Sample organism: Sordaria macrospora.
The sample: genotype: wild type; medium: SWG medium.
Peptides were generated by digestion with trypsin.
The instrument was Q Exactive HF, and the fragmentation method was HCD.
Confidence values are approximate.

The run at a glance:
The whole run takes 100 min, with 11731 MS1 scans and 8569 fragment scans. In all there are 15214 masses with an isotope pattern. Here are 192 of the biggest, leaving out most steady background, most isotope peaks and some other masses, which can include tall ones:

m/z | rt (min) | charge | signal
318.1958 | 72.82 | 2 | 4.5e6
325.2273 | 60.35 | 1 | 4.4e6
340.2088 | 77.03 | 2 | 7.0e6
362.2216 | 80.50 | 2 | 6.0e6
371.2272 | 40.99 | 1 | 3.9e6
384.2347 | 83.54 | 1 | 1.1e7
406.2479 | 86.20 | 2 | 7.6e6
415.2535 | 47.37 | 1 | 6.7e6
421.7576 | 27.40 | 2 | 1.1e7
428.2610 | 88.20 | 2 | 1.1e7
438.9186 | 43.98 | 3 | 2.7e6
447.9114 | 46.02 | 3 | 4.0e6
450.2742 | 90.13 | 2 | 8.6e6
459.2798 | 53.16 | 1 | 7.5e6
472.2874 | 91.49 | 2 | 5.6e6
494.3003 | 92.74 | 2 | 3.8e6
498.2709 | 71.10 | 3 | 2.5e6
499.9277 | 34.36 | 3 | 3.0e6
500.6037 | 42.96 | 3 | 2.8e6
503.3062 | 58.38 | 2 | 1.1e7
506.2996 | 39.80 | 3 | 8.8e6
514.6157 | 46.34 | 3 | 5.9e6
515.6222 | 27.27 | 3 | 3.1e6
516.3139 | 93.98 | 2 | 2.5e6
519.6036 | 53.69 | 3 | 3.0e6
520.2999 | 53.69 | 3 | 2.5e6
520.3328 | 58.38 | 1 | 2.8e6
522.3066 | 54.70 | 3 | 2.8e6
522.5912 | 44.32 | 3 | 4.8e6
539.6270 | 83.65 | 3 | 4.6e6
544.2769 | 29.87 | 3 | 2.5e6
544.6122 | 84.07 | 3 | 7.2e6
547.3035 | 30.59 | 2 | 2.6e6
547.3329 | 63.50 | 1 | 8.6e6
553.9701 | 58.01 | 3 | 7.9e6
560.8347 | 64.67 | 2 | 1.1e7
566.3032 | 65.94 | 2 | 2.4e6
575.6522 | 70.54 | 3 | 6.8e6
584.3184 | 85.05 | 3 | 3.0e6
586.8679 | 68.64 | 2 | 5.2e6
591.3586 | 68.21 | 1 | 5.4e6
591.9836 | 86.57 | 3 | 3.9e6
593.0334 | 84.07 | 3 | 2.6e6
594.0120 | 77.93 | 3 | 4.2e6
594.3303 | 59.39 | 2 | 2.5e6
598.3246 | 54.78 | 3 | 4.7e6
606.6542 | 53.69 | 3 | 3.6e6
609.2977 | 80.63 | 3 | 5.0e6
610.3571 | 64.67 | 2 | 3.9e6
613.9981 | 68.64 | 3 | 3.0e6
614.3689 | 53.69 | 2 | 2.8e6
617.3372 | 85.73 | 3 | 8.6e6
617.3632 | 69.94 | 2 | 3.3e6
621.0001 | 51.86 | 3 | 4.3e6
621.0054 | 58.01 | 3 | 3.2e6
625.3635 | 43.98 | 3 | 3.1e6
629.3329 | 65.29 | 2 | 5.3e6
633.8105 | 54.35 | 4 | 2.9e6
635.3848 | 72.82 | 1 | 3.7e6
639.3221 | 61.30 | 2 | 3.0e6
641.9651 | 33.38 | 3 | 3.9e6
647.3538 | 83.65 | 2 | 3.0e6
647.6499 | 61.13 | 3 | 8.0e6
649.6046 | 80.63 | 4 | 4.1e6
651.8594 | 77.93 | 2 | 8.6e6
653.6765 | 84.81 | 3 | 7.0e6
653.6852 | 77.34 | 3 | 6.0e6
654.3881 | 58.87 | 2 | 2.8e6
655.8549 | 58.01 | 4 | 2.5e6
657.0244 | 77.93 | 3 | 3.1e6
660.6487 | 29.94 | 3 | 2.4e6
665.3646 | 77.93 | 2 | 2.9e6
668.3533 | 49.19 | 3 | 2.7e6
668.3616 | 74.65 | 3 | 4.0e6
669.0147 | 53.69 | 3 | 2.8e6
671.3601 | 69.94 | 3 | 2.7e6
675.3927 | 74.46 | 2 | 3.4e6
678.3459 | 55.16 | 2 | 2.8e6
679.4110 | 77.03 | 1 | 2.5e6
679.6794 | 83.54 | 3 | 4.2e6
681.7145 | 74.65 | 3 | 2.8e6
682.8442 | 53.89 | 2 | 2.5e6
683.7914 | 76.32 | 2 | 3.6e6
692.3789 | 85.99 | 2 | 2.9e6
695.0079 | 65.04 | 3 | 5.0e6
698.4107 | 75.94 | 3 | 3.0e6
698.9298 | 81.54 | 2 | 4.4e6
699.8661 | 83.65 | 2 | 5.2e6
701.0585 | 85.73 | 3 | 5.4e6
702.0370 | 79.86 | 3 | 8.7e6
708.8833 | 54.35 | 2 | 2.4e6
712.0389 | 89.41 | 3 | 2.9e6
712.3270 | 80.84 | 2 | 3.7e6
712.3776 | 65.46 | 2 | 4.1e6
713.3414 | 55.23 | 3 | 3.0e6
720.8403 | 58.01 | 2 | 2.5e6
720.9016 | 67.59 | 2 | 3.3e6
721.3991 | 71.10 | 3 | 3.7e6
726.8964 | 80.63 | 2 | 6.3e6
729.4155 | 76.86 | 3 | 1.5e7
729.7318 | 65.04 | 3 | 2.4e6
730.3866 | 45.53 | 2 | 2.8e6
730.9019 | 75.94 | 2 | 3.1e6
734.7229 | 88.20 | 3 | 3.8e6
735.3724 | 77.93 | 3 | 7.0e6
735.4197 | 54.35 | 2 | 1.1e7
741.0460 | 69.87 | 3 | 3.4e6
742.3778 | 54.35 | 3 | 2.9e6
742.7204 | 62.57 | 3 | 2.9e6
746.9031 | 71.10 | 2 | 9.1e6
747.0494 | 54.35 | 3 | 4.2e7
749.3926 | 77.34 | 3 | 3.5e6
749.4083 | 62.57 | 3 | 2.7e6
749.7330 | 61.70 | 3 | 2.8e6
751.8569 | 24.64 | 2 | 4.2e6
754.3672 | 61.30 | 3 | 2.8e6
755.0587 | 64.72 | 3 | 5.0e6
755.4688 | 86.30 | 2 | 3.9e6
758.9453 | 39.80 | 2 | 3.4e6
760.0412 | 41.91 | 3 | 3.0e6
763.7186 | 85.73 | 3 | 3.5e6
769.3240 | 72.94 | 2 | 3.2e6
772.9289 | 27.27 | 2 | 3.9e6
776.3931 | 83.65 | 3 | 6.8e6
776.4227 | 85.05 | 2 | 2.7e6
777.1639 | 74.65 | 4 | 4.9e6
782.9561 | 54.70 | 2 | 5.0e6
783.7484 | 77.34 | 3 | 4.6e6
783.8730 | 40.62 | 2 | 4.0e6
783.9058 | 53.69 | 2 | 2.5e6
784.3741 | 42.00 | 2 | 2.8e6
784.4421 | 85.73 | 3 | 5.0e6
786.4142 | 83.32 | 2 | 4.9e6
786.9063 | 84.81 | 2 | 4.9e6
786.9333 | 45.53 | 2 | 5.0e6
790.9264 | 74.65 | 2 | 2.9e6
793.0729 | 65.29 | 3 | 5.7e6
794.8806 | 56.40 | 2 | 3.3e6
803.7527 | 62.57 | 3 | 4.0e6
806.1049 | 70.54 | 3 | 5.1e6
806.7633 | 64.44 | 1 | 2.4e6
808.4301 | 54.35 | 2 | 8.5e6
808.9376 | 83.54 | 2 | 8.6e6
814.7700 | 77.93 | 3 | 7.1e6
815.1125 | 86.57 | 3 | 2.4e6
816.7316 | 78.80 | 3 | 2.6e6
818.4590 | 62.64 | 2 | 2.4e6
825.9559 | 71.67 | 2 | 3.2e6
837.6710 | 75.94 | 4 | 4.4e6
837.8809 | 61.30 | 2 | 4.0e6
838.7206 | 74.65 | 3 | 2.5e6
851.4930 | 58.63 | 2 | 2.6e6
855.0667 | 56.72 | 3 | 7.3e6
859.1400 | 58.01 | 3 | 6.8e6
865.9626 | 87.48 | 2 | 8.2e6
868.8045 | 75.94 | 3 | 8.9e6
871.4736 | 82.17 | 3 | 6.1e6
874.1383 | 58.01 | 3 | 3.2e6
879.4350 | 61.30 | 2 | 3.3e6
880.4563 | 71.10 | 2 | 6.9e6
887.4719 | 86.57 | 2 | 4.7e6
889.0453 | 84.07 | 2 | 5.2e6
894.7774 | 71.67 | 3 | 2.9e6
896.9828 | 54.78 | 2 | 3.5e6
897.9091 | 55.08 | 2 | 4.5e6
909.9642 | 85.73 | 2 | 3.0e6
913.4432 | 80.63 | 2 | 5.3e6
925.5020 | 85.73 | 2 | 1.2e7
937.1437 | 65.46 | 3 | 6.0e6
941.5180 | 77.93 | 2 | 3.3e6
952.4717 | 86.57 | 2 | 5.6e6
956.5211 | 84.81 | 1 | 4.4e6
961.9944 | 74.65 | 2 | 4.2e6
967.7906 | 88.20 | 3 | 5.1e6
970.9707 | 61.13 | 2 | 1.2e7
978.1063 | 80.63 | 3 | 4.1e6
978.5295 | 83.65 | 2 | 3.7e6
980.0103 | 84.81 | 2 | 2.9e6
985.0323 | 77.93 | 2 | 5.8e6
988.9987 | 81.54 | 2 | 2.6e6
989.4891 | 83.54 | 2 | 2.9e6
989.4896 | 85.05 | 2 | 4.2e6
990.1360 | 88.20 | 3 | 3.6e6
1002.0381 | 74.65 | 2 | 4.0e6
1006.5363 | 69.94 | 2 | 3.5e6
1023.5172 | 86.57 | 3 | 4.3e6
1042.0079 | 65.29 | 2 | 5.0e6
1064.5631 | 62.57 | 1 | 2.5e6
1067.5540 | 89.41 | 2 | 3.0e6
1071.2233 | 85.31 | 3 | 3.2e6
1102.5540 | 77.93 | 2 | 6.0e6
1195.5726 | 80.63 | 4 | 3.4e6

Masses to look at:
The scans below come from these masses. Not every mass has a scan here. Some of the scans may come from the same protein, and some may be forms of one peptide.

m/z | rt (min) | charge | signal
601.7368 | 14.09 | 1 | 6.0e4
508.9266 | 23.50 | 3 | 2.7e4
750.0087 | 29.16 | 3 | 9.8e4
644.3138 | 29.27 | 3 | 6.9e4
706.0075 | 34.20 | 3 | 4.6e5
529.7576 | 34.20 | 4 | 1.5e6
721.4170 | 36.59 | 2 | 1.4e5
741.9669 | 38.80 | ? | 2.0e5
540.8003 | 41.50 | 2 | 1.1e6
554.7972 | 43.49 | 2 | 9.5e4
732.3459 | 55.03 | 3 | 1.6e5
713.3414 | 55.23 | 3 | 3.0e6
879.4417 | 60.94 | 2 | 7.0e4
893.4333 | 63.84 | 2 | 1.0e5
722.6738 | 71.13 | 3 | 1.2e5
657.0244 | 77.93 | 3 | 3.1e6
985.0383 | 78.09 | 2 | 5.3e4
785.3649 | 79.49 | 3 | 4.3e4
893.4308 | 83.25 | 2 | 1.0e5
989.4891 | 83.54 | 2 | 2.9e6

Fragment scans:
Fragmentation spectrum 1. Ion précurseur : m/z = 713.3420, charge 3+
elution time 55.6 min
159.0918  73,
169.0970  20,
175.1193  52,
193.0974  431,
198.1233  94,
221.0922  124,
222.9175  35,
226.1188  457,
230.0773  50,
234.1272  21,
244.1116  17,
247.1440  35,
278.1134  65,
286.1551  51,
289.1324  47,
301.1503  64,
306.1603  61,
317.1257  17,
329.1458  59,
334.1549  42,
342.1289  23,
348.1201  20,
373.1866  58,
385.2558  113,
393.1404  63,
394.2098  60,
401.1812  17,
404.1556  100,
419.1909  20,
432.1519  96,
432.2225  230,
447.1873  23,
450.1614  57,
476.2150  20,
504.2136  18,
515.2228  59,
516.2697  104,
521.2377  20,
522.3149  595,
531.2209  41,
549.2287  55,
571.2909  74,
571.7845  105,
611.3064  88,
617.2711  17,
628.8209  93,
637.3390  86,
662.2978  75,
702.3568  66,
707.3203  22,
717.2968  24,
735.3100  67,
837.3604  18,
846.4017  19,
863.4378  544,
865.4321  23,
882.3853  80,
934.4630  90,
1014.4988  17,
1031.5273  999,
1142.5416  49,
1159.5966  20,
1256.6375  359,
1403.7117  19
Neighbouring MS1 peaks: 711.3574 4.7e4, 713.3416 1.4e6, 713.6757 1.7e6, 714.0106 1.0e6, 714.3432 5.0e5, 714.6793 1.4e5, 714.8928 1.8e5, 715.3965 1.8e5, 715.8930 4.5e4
Identified fragments:
| m/z | ion |
|---|---|
| 1031.5273 | y9 |
| 522.3149 | y4 |
| 863.4378 | y7 |
| 226.1188 | int PQ |
| 193.0974 | a2 |
| 1256.6375 | y11 |
| 432.2225 | y7++ |
| 221.0922 | b2 |
| 385.2558 | y3 |
| 571.7845 | y10-NH3++ |
| 516.2697 | y9++ |
| 432.1519 | b5-H2O |
| 198.1233 | int PQ-CO |
| 628.8209 | y11++ |
| 637.3390 | y5 |
| 882.3853 | b8 |
| 571.2909 | y10-H2O++ |
| 159.0918 | immonium W |
| 735.3100 | b7 |
| 702.3568 | y12++ |
| 278.1134 | b3 |
| 393.1404 | int YGGD |
| 306.1603 | int WF-CO |
| 394.2098 | int PQPA |
| 329.1458 | int GGDV |
| 373.1866 | int FPQ |
| 450.1614 | b5 |
| 549.2287 | b6 |
| 175.1193 | y1 |
| 286.1551 | int VW |
| 230.0773 | int GGD |
| 334.1549 | int WF |
| 531.2209 | b6-H2O |
| 717.2968 | b7-H2O |
| 342.1289 | int PED |
| 707.3203 | a7 |
| 1159.5966 | y10 |
| 169.0970 | int PA |
| 521.2377 | a6 |
| 1403.7117 | y12 |
| 1014.4988 | y9-NH3 |
| 317.1257 | b4-H2O |
| 401.1812 | int DVW |
Ranking:
1) GYGGDVWFPQPAPEDHPLR, almost certain
Protein: Formate dehydrogenase (SMACR_02657, A0A8S9A2M9)

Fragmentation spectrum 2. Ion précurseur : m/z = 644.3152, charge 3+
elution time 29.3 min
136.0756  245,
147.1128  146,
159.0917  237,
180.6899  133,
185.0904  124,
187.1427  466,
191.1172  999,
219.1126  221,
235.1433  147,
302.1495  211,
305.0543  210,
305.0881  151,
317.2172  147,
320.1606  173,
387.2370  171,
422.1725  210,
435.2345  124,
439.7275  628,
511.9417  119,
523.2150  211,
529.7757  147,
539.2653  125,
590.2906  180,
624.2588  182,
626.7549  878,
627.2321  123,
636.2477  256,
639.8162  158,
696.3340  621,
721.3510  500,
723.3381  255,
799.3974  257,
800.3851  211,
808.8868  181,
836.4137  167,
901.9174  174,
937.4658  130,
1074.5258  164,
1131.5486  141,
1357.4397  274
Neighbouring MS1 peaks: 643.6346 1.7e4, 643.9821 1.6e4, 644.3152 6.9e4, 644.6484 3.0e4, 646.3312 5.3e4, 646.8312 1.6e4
Identified fragments:
| m/z | ion |
|---|---|
| 723.3381 | y6 |
| 159.0917 | immonium W |
| 523.2150 | y4 |
| 800.3851 | b6 |
| 422.1725 | y3 |
| 624.2588 | y5 |
| 808.8868 | y14++ |
| 901.9174 | y15++ |
| 836.4137 | y7 |
| 1074.5258 | y9 |
| 147.1128 | y1 |
| 1131.5486 | y10 |
| 937.4658 | y8 |
| 539.2653 | b9-H2O++ |
Ranking:
1) KWLEDQGHTLVTTC[Carbamidomethyl]DK, almost certain
Protein: Formate dehydrogenase (SMACR_02657, A0A8S9A2M9)

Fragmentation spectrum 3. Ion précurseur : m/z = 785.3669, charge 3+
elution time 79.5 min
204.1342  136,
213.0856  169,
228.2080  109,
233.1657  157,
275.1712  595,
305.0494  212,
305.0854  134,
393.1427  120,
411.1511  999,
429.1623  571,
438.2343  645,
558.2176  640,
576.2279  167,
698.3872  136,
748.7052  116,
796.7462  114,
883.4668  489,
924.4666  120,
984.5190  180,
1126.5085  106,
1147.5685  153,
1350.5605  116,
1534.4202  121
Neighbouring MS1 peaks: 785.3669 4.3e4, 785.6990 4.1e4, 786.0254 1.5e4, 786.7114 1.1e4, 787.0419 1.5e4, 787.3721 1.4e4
Identified fragments:
| m/z | ion |
|---|---|
| 411.1511 | b4-H2O |
| 438.2343 | y4 |
| 558.2176 | b5-H2O |
| 275.1712 | y3 |
| 429.1623 | b4 |
| 883.4668 | y8 |
| 984.5190 | y9 |
| 576.2279 | b5 |
| 1147.5685 | y10 |
| 698.3872 | y6 |
| 204.1342 | y2 |
Ranking:
1) [Gln->pyro-Glu]-QSETFIANEGM[Oxidation]YTGQFIYAGK, highly likely
Protein: 60S ribosomal protein L2 (SMACR_08848, A0A8S8ZX45)

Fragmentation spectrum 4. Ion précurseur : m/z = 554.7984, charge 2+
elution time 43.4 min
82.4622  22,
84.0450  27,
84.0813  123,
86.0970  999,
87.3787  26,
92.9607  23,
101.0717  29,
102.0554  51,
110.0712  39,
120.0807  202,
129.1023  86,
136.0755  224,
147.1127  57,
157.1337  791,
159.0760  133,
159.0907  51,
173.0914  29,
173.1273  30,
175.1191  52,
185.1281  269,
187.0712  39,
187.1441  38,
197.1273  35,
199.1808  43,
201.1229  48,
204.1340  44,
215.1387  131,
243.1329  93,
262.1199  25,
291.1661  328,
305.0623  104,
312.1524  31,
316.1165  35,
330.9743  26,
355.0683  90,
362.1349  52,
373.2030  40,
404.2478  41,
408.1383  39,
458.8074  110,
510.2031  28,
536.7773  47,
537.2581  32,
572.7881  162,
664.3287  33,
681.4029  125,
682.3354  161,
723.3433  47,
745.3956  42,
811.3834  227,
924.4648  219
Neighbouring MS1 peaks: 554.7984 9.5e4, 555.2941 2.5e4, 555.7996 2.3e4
Identified fragments:
| m/z | ion |
|---|---|
| 86.0970 | immonium L/I |
| 157.1337 | a2 |
| 291.1661 | y3 |
| 185.1281 | b2 |
| 811.3834 | y7 |
| 136.0755 | immonium Y |
| 924.4648 | y8 |
| 682.3354 | y6 |
| 215.1387 | int IE-CO |
| 84.0813 | immonium K-NH3 |
| 243.1329 | int IE |
| 129.1023 | y1-H2O |
| 147.1127 | y1 |
| 102.0554 | immonium E |
| 201.1229 | int LS |
| 204.1340 | y2 |
| 404.2478 | y4 |
| 408.1383 | int ES[Formyl]Y |
| 664.3287 | y6-H2O |
| 173.1273 | int LS-CO |
| 84.0450 | immonium E-H2O |
Ranking:
1) AIIES[Formyl]YLSGK, highly likely
Protein: Formate dehydrogenase (SMACR_02657, A0A8S9A2M9)

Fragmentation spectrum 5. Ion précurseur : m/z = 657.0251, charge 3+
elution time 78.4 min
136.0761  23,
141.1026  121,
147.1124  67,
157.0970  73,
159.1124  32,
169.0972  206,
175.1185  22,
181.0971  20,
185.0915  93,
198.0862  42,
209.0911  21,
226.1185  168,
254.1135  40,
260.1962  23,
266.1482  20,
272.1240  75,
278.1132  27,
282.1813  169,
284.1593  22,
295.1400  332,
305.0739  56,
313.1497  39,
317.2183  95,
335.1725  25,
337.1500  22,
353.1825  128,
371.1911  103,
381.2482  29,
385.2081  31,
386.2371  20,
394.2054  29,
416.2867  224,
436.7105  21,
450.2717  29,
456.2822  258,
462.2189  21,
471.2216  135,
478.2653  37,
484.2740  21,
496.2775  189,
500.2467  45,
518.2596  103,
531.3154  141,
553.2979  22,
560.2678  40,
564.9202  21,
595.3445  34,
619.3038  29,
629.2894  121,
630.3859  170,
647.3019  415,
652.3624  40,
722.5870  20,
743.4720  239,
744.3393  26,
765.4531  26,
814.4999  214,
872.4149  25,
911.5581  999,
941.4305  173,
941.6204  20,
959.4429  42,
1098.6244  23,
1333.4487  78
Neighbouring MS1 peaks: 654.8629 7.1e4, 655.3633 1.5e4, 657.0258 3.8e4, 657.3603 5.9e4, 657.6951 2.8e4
Identified fragments:
| m/z | ion |
|---|---|
| 911.5581 | y9 |
| 647.3019 | b6 |
| 295.1400 | int PQS-H2O |
| 456.2822 | y9++ |
| 743.4720 | y7 |
| 416.2867 | y4 |
| 814.4999 | y8 |
| 169.0972 | int PA |
| 496.2775 | int PALVD |
| 941.4305 | b9-H2O |
| 630.3859 | y6 |
| 282.1813 | int PAL |
| 226.1185 | int PQ |
| 531.3154 | y5 |
| 353.1825 | b4-H2O |
| 141.1026 | int PA-CO |
| 629.2894 | b6-H2O |
| 518.2596 | b5 |
| 371.1911 | b4 |
| 317.2183 | y3 |
| 185.0915 | b2 |
| 272.1240 | b3 |
| 157.0970 | a2 |
| 147.1124 | y1 |
| 500.2467 | b5-H2O |
| 959.4429 | b9 |
| 560.2678 | int PSVFE |
| 254.1135 | b3-H2O |
| 313.1497 | int PQS |
| 595.3445 | int PALVDV |
| 159.1124 | y3++ |
| 385.2081 | int DVGL |
| 619.3038 | a6 |
| 381.2482 | int VPAL |
| 872.4149 | b8 |
| 260.1962 | y2 |
| 284.1593 | int PSV |
| 266.1482 | int PSV-H2O |
Ranking:
1) SPSVFEPQSVPALVDVGLK, almost certain
Protein: Thiazole biosynthetic enzyme (SMACR_06409, A0A8S8ZIK3)

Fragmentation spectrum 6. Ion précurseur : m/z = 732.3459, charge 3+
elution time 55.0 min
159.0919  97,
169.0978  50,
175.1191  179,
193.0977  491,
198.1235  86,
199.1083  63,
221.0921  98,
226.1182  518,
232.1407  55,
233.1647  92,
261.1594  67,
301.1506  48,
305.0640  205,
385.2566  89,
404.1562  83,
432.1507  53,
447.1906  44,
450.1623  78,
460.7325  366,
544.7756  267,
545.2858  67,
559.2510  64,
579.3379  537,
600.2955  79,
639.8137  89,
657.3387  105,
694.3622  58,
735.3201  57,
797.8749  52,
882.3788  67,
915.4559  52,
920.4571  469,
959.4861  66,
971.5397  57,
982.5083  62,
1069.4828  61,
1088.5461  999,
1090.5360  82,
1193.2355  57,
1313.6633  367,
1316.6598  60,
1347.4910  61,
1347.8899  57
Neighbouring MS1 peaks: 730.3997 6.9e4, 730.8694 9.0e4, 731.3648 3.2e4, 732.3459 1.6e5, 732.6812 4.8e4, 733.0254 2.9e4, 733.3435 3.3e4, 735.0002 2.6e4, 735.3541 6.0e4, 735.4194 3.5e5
Compared with scan 1, this peptide measures about 57.01 Da heavier. Shared peaks include scan 1's b2, b5, b7, b8, y1 and y3. Moved by the same mass, divided by the ion's charge: scan 1's y4 to 579.3379, y5 to 694.3622, y7 to 920.4571, y7++ to 460.7325, y9 to 1088.5461.
Identified fragments:
| m/z | ion |
|---|---|
| 1088.5461 | y9 |
| 579.3379 | y4 |
| 226.1182 | int PQ |
| 193.0977 | a2 |
| 920.4571 | y7 |
| 1313.6633 | y11 |
| 460.7325 | y7++ |
| 544.7756 | y9++ |
| 175.1191 | y1 |
| 657.3387 | y11++ |
| 221.0921 | b2 |
| 159.0919 | immonium W |
| 385.2566 | y3 |
| 198.1235 | int PQ-CO |
| 600.2955 | y10-NH3++ |
| 450.1623 | b5 |
| 882.3788 | b8 |
| 694.3622 | y5 |
| 735.3201 | b7 |
| 432.1507 | b5-H2O |
| 169.0978 | int PA |
Ranking:
1) GYGGDVWFPQPAPEDH[Carbamidomethyl]PLR, more likely than not
Protein: Formate dehydrogenase (SMACR_02657, A0A8S9A2M9), if the peptide is right

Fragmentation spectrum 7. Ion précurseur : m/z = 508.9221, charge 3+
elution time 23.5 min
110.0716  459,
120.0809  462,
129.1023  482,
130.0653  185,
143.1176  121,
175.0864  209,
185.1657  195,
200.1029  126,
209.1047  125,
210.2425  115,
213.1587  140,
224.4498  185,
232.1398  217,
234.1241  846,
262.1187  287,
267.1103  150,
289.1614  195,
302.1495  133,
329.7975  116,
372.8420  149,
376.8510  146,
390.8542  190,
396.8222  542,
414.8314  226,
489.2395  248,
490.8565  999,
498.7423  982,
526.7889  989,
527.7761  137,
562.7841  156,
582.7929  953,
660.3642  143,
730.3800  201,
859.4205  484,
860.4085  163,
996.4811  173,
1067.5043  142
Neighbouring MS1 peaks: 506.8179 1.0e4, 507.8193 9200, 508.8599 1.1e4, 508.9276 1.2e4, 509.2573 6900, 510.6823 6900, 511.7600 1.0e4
Identified fragments:
| m/z | ion |
|---|---|
| 498.7423 | y8++ |
| 582.7929 | b10++ |
| 234.1241 | a2 |
| 859.4205 | y7 |
| 120.0809 | immonium F |
| 110.0716 | immonium H |
| 262.1187 | b2 |
| 489.2395 | y4 |
| 232.1398 | y2 |
| 730.3800 | y6 |
| 996.4811 | y8 |
| 1067.5043 | y9 |
Ranking:
1) NFVPAHEQIQEGR, almost certain
Protein: Formate dehydrogenase (SMACR_02657, A0A8S9A2M9)

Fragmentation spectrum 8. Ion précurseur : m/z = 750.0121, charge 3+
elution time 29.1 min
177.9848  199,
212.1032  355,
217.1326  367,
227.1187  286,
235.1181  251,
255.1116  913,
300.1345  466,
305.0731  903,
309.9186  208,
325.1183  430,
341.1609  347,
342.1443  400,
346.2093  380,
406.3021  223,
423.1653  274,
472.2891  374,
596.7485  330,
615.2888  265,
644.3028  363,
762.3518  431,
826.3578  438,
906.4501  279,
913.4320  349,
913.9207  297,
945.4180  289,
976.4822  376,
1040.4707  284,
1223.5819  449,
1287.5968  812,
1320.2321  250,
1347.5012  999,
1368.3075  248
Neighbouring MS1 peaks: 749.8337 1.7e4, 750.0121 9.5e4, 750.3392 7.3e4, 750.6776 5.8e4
Identified fragments:
| m/z | ion |
|---|---|
| 1287.5968 | y12 |
| 342.1443 | b3-NH3 |
| 346.2093 | y3 |
| 644.3028 | y12++ |
| 212.1032 | b2 |
| 913.4320 | y19-CH4SO++ |
| 341.1609 | b3-H2O |
| 945.4180 | y19++ |
| 1040.4707 | b11-H2O |
| 906.4501 | y9 |
Ranking:
1) NPFGGGNAM[Oxidation]VPHM[Oxidation]SGTSLDAQK, about even
Protein: Formate dehydrogenase (SMACR_02657, A0A8S9A2M9), if the peptide is right

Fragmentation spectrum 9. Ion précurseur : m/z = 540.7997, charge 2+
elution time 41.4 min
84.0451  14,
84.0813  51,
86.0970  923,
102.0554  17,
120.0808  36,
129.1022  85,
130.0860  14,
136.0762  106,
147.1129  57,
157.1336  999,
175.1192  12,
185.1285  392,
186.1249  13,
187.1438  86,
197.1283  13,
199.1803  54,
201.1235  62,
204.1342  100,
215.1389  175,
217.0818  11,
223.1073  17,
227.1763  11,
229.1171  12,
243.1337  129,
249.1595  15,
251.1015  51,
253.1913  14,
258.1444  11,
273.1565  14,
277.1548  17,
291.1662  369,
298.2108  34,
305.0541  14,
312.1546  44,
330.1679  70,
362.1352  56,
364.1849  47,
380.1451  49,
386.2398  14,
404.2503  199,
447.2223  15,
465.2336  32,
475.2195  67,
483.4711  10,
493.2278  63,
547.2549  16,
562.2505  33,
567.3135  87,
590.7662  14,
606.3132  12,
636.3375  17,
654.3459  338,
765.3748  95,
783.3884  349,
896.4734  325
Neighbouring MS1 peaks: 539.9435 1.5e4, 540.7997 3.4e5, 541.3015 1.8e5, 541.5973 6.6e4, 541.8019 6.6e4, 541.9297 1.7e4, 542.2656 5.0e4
Relative to scan 4, this peptide measures about 28.00 Da lighter. The peaks in common include scan 4's b2, y1, y2, y3 and y4. Shifted by that mass: scan 4's y6 to 654.3459, y7 to 783.3884, y8 to 896.4734.
Identified fragments:
| m/z | ion |
|---|---|
| 157.1336 | a2 |
| 86.0970 | immonium L/I |
| 185.1285 | b2 |
| 291.1662 | y3 |
| 783.3884 | y7 |
| 654.3459 | y6 |
| 896.4734 | y8 |
| 404.2503 | y4 |
| 215.1389 | int IE-CO |
| 243.1337 | int IE |
| 136.0762 | immonium Y |
| 204.1342 | y2 |
| 765.3748 | y7-H2O |
| 567.3135 | y5 |
| 129.1022 | y1-H2O |
| 330.1679 | int IES |
| 493.2278 | int IESY |
| 201.1235 | int LS |
| 147.1129 | y1 |
| 362.1352 | int ESY-H2O |
| 199.1803 | int II-CO |
| 84.0813 | immonium K-NH3 |
| 251.1015 | int SY |
| 380.1451 | int ESY |
| 364.1849 | int SYL |
| 312.1546 | int IES-H2O |
| 298.2108 | b3 |
| 102.0554 | immonium E |
| 223.1073 | int SY-CO |
| 277.1548 | int YL |
| 636.3375 | y6-H2O |
| 249.1595 | int YL-CO |
| 130.0860 | y1-NH3 |
| 273.1565 | y3-H2O |
| 84.0451 | immonium E-H2O |
| 386.2398 | y4-H2O |
| 186.1249 | y2-H2O |
| 227.1763 | int II |
| 217.0818 | int ES |
| 258.1444 | int LSG |
Ranking:
1) AIIESYLSGK, almost certain
Protein: Formate dehydrogenase (SMACR_02657, A0A8S9A2M9)

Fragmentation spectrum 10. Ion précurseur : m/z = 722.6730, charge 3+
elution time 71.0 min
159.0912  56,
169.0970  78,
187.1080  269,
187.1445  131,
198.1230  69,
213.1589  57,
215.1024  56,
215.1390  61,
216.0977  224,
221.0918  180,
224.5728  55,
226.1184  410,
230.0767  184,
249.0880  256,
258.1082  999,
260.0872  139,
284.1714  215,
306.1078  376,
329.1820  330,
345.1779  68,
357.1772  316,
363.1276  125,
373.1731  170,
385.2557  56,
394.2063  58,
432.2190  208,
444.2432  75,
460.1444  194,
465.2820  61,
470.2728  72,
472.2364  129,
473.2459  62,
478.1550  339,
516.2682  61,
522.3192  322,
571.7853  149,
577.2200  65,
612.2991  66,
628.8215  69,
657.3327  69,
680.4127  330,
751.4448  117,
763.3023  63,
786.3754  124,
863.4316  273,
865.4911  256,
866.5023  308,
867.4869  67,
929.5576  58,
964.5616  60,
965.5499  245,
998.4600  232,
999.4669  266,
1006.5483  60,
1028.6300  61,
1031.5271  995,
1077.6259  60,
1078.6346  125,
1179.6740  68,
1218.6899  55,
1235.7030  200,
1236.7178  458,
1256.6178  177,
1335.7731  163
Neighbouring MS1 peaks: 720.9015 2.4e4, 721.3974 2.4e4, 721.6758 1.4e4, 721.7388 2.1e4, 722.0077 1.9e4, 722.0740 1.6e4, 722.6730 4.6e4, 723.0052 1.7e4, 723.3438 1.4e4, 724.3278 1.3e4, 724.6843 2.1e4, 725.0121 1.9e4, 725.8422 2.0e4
Against scan 1, the neutral mass is about 27.99 Da heavier. Shared peaks include that scan's y3, y4, y7, y7++, y9, y9++, y11 and y11++. Shifted by that mass: that scan's b2 to 249.0880, b3 to 306.1078, b5 to 478.1550, b6 to 577.2200, b7 to 763.3023.
Identified fragments:
| m/z | ion |
|---|---|
| 1031.5271 | y9 |
| 306.1078 | b3 |
| 478.1550 | b5 |
| 522.3192 | y4 |
| 863.4316 | y7 |
| 249.0880 | b2 |
| 432.2190 | y7++ |
| 460.1444 | b5-H2O |
| 230.0767 | int GGD |
| 221.0918 | a2 |
| 1256.6178 | y11 |
| 571.7853 | y10-NH3++ |
| 363.1276 | b4 |
| 628.8215 | y11++ |
| 577.2200 | b6 |
| 763.3023 | b7 |
| 516.2682 | y9++ |
| 394.2063 | int PQPA |
| 385.2557 | y3 |
| 159.0912 | immonium W |
Ranking:
1) [Formyl]-GYGGDVWFPQPAPEDHPLR, highly likely
Protein: Formate dehydrogenase (SMACR_02657, A0A8S9A2M9)

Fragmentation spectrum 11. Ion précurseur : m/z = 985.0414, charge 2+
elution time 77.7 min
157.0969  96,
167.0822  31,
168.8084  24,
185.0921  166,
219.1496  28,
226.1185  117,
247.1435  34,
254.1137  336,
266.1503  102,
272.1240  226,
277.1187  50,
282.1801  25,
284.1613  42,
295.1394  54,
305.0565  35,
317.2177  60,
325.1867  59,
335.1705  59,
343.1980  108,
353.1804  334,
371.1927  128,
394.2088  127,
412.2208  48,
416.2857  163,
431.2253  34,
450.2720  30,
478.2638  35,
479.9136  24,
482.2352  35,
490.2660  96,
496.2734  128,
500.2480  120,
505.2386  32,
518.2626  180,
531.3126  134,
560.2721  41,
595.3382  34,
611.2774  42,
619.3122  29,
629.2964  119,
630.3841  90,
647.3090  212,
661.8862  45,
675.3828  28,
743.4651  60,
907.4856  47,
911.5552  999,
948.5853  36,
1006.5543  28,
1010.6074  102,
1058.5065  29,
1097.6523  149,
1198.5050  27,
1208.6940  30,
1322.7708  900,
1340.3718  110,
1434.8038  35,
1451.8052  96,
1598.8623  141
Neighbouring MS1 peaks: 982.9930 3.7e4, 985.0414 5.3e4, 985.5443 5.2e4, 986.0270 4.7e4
The same neutral mass as scan 5, in a different charge state. Shared peaks include scan 5's b5, b6, y3, y4, y5, y6, y7 and y9.
Identified fragments:
| m/z | ion |
|---|---|
| 911.5552 | y9 |
| 1322.7708 | y13 |
| 254.1137 | b3-H2O |
| 353.1804 | b4-H2O |
| 272.1240 | b3 |
| 647.3090 | b6 |
| 518.2626 | b5 |
| 185.0921 | b2 |
| 416.2857 | y4 |
| 1097.6523 | y11 |
| 1598.8623 | y15 |
| 531.3126 | y5 |
| 496.2734 | int PALVD |
| 371.1927 | b4 |
| 500.2480 | b5-H2O |
| 629.2964 | b6-H2O |
| 226.1185 | int PQ |
| 343.1980 | a4 |
| 266.1503 | int PSV-H2O |
| 490.2660 | a5 |
| 157.0969 | a2 |
| 1451.8052 | y14 |
| 630.3841 | y6 |
| 317.2177 | y3 |
| 743.4651 | y7 |
| 277.1187 | int FE |
| 412.2208 | int PQSV |
| 661.8862 | y13++ |
| 284.1613 | int PSV |
| 560.2721 | int PSVFE |
| 247.1435 | int VF |
| 431.2253 | int PSVF |
| 167.0822 | b2-H2O |
| 1208.6940 | y12-NH3 |
| 619.3122 | a6 |
| 1058.5065 | b10 |
| 219.1496 | int VF-CO |
| 282.1801 | int PAL |
Ranking:
1) SPSVFEPQSVPALVDVGLK, almost certain
Protein: Thiazole biosynthetic enzyme (SMACR_06409, A0A8S8ZIK3)

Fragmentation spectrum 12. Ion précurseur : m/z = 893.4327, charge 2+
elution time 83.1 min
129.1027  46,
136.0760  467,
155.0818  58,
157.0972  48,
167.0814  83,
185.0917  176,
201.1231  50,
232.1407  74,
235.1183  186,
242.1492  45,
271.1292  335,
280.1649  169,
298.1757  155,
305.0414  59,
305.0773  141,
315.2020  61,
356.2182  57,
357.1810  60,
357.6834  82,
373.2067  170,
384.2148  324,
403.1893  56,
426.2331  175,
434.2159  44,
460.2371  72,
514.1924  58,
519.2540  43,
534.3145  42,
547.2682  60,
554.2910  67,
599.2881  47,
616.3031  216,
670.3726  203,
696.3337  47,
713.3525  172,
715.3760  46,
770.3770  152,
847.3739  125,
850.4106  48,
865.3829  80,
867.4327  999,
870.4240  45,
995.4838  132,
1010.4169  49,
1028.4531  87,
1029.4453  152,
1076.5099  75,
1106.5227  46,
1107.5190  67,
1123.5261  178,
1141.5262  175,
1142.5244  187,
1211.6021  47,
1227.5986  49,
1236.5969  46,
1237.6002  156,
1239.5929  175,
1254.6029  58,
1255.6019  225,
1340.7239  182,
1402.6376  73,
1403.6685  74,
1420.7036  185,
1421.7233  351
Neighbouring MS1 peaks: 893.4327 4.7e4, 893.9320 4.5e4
Identified fragments:
| m/z | ion |
|---|---|
| 136.0760 | immonium Y |
| 271.1292 | b2 |
| 384.2148 | b3 |
| 670.3726 | y6 |
| 1239.5929 | y10 |
| 426.2331 | int QPLS |
| 373.2067 | y3 |
| 280.1649 | int PLS-H2O |
| 298.1757 | int PLS |
| 1076.5099 | y9 |
| 1402.6376 | y11 |
| 460.2371 | y4 |
| 547.2682 | b4 |
| 356.2182 | a3 |
| 129.1027 | y1-H2O |
Ranking:
1) [Formyl]-ELLYYDYQPLSPEK, highly likely
Protein: Formate dehydrogenase (SMACR_02657, A0A8S9A2M9)

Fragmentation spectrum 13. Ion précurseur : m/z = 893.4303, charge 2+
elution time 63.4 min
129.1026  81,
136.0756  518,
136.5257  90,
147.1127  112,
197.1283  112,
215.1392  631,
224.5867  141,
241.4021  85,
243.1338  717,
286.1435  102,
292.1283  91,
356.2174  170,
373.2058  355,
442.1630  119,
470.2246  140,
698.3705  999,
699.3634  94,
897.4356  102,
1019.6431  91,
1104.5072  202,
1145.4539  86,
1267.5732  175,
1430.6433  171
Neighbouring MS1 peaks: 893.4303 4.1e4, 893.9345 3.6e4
Identified fragments:
| m/z | ion |
|---|---|
| 698.3705 | y6 |
| 243.1338 | b2 |
| 215.1392 | a2 |
| 136.0756 | immonium Y |
| 373.2058 | y3 |
| 1104.5072 | y9 |
| 1267.5732 | y10 |
| 1430.6433 | y11 |
| 356.2174 | b3 |
| 470.2246 | y4-H2O |
| 442.1630 | int YYD |
| 147.1127 | y1 |
| 292.1283 | int YQ |
| 129.1026 | y1-H2O |
Ranking:
1) ELLYYDYQPLS[Formyl]PEK, highly likely
Protein: Formate dehydrogenase (SMACR_02657, A0A8S9A2M9)

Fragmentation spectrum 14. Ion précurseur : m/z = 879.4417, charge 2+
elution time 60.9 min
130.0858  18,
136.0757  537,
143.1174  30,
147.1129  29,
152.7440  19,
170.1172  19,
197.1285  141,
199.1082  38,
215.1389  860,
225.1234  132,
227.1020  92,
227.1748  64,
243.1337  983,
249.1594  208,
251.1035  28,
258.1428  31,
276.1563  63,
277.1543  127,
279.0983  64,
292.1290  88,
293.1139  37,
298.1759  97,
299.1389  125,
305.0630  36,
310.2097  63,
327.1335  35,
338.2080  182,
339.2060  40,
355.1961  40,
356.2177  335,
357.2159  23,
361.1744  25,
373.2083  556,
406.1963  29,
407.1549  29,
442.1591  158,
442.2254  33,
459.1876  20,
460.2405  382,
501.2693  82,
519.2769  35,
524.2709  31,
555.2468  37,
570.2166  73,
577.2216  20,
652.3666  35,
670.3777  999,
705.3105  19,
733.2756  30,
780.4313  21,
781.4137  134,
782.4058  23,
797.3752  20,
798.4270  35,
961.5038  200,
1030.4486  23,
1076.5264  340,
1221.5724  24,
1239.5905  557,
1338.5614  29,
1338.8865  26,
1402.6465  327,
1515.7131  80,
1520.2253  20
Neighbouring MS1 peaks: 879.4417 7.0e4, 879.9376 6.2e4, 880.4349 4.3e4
Relative to scan 13, the neutral mass is about 27.98 Da lighter. Shared peaks include that scan's b2, b3, y1 and y3. Shifted by that mass: that scan's y6 to 670.3777, y9 to 1076.5264, y10 to 1239.5905, y11 to 1402.6465.
Identified fragments:
| m/z | ion |
|---|---|
| 670.3777 | y6 |
| 243.1337 | b2 |
| 215.1389 | a2 |
| 1239.5905 | y10 |
| 373.2083 | y3 |
| 136.0757 | immonium Y |
| 460.2405 | y4 |
| 1076.5264 | y9 |
| 356.2177 | b3 |
| 1402.6465 | y11 |
| 249.1594 | int LY-CO |
| 961.5038 | y8 |
| 338.2080 | b3-H2O |
| 442.1591 | int YYD |
| 781.4137 | y7-NH3 |
| 225.1234 | b2-H2O |
| 277.1543 | int LY |
| 299.1389 | int YY-CO |
| 298.1759 | int PLS |
| 227.1020 | int PE |
| 292.1290 | int YQ |
| 501.2693 | b4-H2O |
| 570.2166 | int YDYQ |
| 227.1748 | int LL |
| 279.0983 | int YD |
| 276.1563 | y2 |
| 355.1961 | y3-H2O |
| 199.1082 | int PE-CO |
| 555.2468 | int LYYD |
| 652.3666 | y6-H2O |
| 519.2769 | b4 |
| 798.4270 | y7 |
| 327.1335 | int YY |
| 442.2254 | y4-H2O |
| 258.1428 | y2-H2O |
| 524.2709 | int PLSPE |
| 147.1129 | y1 |
| 407.1549 | int DYQ |
| 251.1035 | int YD-CO |
| 1221.5724 | y10-H2O |
| 780.4313 | y7-H2O |
| 797.3752 | b6 |
| 130.0858 | y1-NH3 |
Ranking:
1) ELLYYDYQPLSPEK, almost certain
Protein: Formate dehydrogenase (SMACR_02657, A0A8S9A2M9)

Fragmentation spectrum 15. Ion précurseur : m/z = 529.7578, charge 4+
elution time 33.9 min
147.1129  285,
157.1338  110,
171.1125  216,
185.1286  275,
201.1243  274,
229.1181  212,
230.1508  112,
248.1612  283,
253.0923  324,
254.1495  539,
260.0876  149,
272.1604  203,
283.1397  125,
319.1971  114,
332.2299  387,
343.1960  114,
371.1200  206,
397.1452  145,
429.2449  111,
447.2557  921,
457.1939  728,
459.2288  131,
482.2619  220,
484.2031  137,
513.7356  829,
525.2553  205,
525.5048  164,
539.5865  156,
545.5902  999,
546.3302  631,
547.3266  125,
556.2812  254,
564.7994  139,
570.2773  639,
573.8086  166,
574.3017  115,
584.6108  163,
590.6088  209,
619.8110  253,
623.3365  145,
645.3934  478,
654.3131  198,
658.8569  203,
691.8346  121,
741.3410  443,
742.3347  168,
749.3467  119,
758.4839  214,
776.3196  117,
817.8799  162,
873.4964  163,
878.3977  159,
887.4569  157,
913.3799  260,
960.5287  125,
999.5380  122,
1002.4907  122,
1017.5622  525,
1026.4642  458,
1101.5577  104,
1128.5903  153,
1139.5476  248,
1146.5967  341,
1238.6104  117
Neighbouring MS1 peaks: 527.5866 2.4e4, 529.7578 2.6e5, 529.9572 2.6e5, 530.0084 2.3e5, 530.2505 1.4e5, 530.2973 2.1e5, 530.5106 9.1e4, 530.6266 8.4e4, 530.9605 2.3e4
Identified fragments:
| m/z | ion |
|---|---|
| 545.5902 | b14+++ |
| 513.7356 | b8++ |
| 457.1939 | b7++ |
| 570.2773 | b9++ |
| 1026.4642 | b8 |
| 741.3410 | y7 |
| 253.0923 | b2 |
| 147.1129 | y1 |
| 248.1612 | y2 |
| 201.1243 | int DL-CO |
| 913.3799 | b7 |
| 619.8110 | b10++ |
| 1139.5476 | b9 |
| 482.2619 | y4 |
| 229.1181 | int DL |
| 525.2553 | prec-H2O++++ |
| 654.3131 | y6 |
| 525.5048 | prec-NH3++++ |
| 817.8799 | b14++ |
| 878.3977 | y8 |
| 260.0876 | int SGD |
| 397.1452 | int HSGD |
| 459.2288 | b11+++ |
| 1238.6104 | b10 |
| 319.1971 | y3 |
| 230.1508 | y2-H2O |
Ranking:
1) HDYRPEDLIVHSGDYATK, almost certain
Protein: Formate dehydrogenase (SMACR_02657, A0A8S9A2M9)

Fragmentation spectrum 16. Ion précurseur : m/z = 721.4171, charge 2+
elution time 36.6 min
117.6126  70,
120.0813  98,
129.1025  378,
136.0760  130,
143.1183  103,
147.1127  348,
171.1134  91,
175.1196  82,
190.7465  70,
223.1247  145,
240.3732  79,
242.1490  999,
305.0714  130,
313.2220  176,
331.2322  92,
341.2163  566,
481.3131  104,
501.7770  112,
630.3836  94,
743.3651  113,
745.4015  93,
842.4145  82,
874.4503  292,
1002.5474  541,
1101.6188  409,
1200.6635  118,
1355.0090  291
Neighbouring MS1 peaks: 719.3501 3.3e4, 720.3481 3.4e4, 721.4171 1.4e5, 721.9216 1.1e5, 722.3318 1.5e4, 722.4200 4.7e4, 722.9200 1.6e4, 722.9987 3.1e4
Identified fragments:
| m/z | ion |
|---|---|
| 242.1490 | b3 |
| 341.2163 | b4 |
| 1002.5474 | y9 |
| 1101.6188 | y10 |
| 129.1025 | y1-H2O |
| 147.1127 | y1 |
| 874.4503 | y8 |
| 313.2220 | y3-H2O |
| 1200.6635 | y11 |
| 501.7770 | y9++ |
| 143.1183 | int VA-CO |
| 630.3836 | y6 |
| 745.4015 | y7 |
| 331.2322 | y3 |
| 171.1134 | int VA |
Ranking:
1) GAIVVKEDVAEALK, almost certain
Protein: Formate dehydrogenase (SMACR_02657, A0A8S9A2M9)

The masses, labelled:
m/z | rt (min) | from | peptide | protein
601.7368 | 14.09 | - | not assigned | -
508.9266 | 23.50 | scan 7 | NFVPAHEQIQEGR | Formate dehydrogenase (A0A8S9A2M9)
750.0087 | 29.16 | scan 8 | NPFGGGNAM[Oxidation]VPHM[Oxidation]SGTSLDAQK (uncertain) | Formate dehydrogenase (A0A8S9A2M9), if the peptide is right
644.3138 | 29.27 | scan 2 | KWLEDQGHTLVTTC[Carbamidomethyl]DK | Formate dehydrogenase (A0A8S9A2M9)
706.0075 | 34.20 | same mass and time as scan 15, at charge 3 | HDYRPEDLIVHSGDYATK | Formate dehydrogenase (A0A8S9A2M9)
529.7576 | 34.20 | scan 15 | HDYRPEDLIVHSGDYATK | Formate dehydrogenase (A0A8S9A2M9)
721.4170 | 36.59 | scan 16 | GAIVVKEDVAEALK | Formate dehydrogenase (A0A8S9A2M9)
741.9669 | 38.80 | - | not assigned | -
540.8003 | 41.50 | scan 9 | AIIESYLSGK | Formate dehydrogenase (A0A8S9A2M9)
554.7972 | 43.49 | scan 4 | AIIES[Formyl]YLSGK | Formate dehydrogenase (A0A8S9A2M9)
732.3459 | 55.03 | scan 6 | GYGGDVWFPQPAPEDH[Carbamidomethyl]PLR (uncertain) | Formate dehydrogenase (A0A8S9A2M9), if the peptide is right
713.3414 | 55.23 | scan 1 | GYGGDVWFPQPAPEDHPLR | Formate dehydrogenase (A0A8S9A2M9)
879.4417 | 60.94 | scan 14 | ELLYYDYQPLSPEK | Formate dehydrogenase (A0A8S9A2M9)
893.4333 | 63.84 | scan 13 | ELLYYDYQPLS[Formyl]PEK | Formate dehydrogenase (A0A8S9A2M9)
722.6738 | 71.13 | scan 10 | [Formyl]-GYGGDVWFPQPAPEDHPLR | Formate dehydrogenase (A0A8S9A2M9)
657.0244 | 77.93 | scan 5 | SPSVFEPQSVPALVDVGLK | Thiazole biosynthetic enzyme (A0A8S8ZIK3)
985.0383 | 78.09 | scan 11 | SPSVFEPQSVPALVDVGLK | Thiazole biosynthetic enzyme (A0A8S8ZIK3)
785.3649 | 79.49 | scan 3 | [Gln->pyro-Glu]-QSETFIANEGM[Oxidation]YTGQFIYAGK | 60S ribosomal protein L2 (A0A8S8ZX45)
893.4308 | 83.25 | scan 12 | [Formyl]-ELLYYDYQPLSPEK | Formate dehydrogenase (A0A8S9A2M9)
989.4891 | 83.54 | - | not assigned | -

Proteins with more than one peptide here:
- Scans 1, 2, 4, 7, 9, 10, 12, 13, 14, 15 and 16: 7 peptides of Formate dehydrogenase (SMACR_02657, A0A8S9A2M9). These scans cover residues 106-121, 211-223, 264-277, 333-346, 352-370 and 403-430 of its 450 residues. Scans 6 and 8 may belong here too.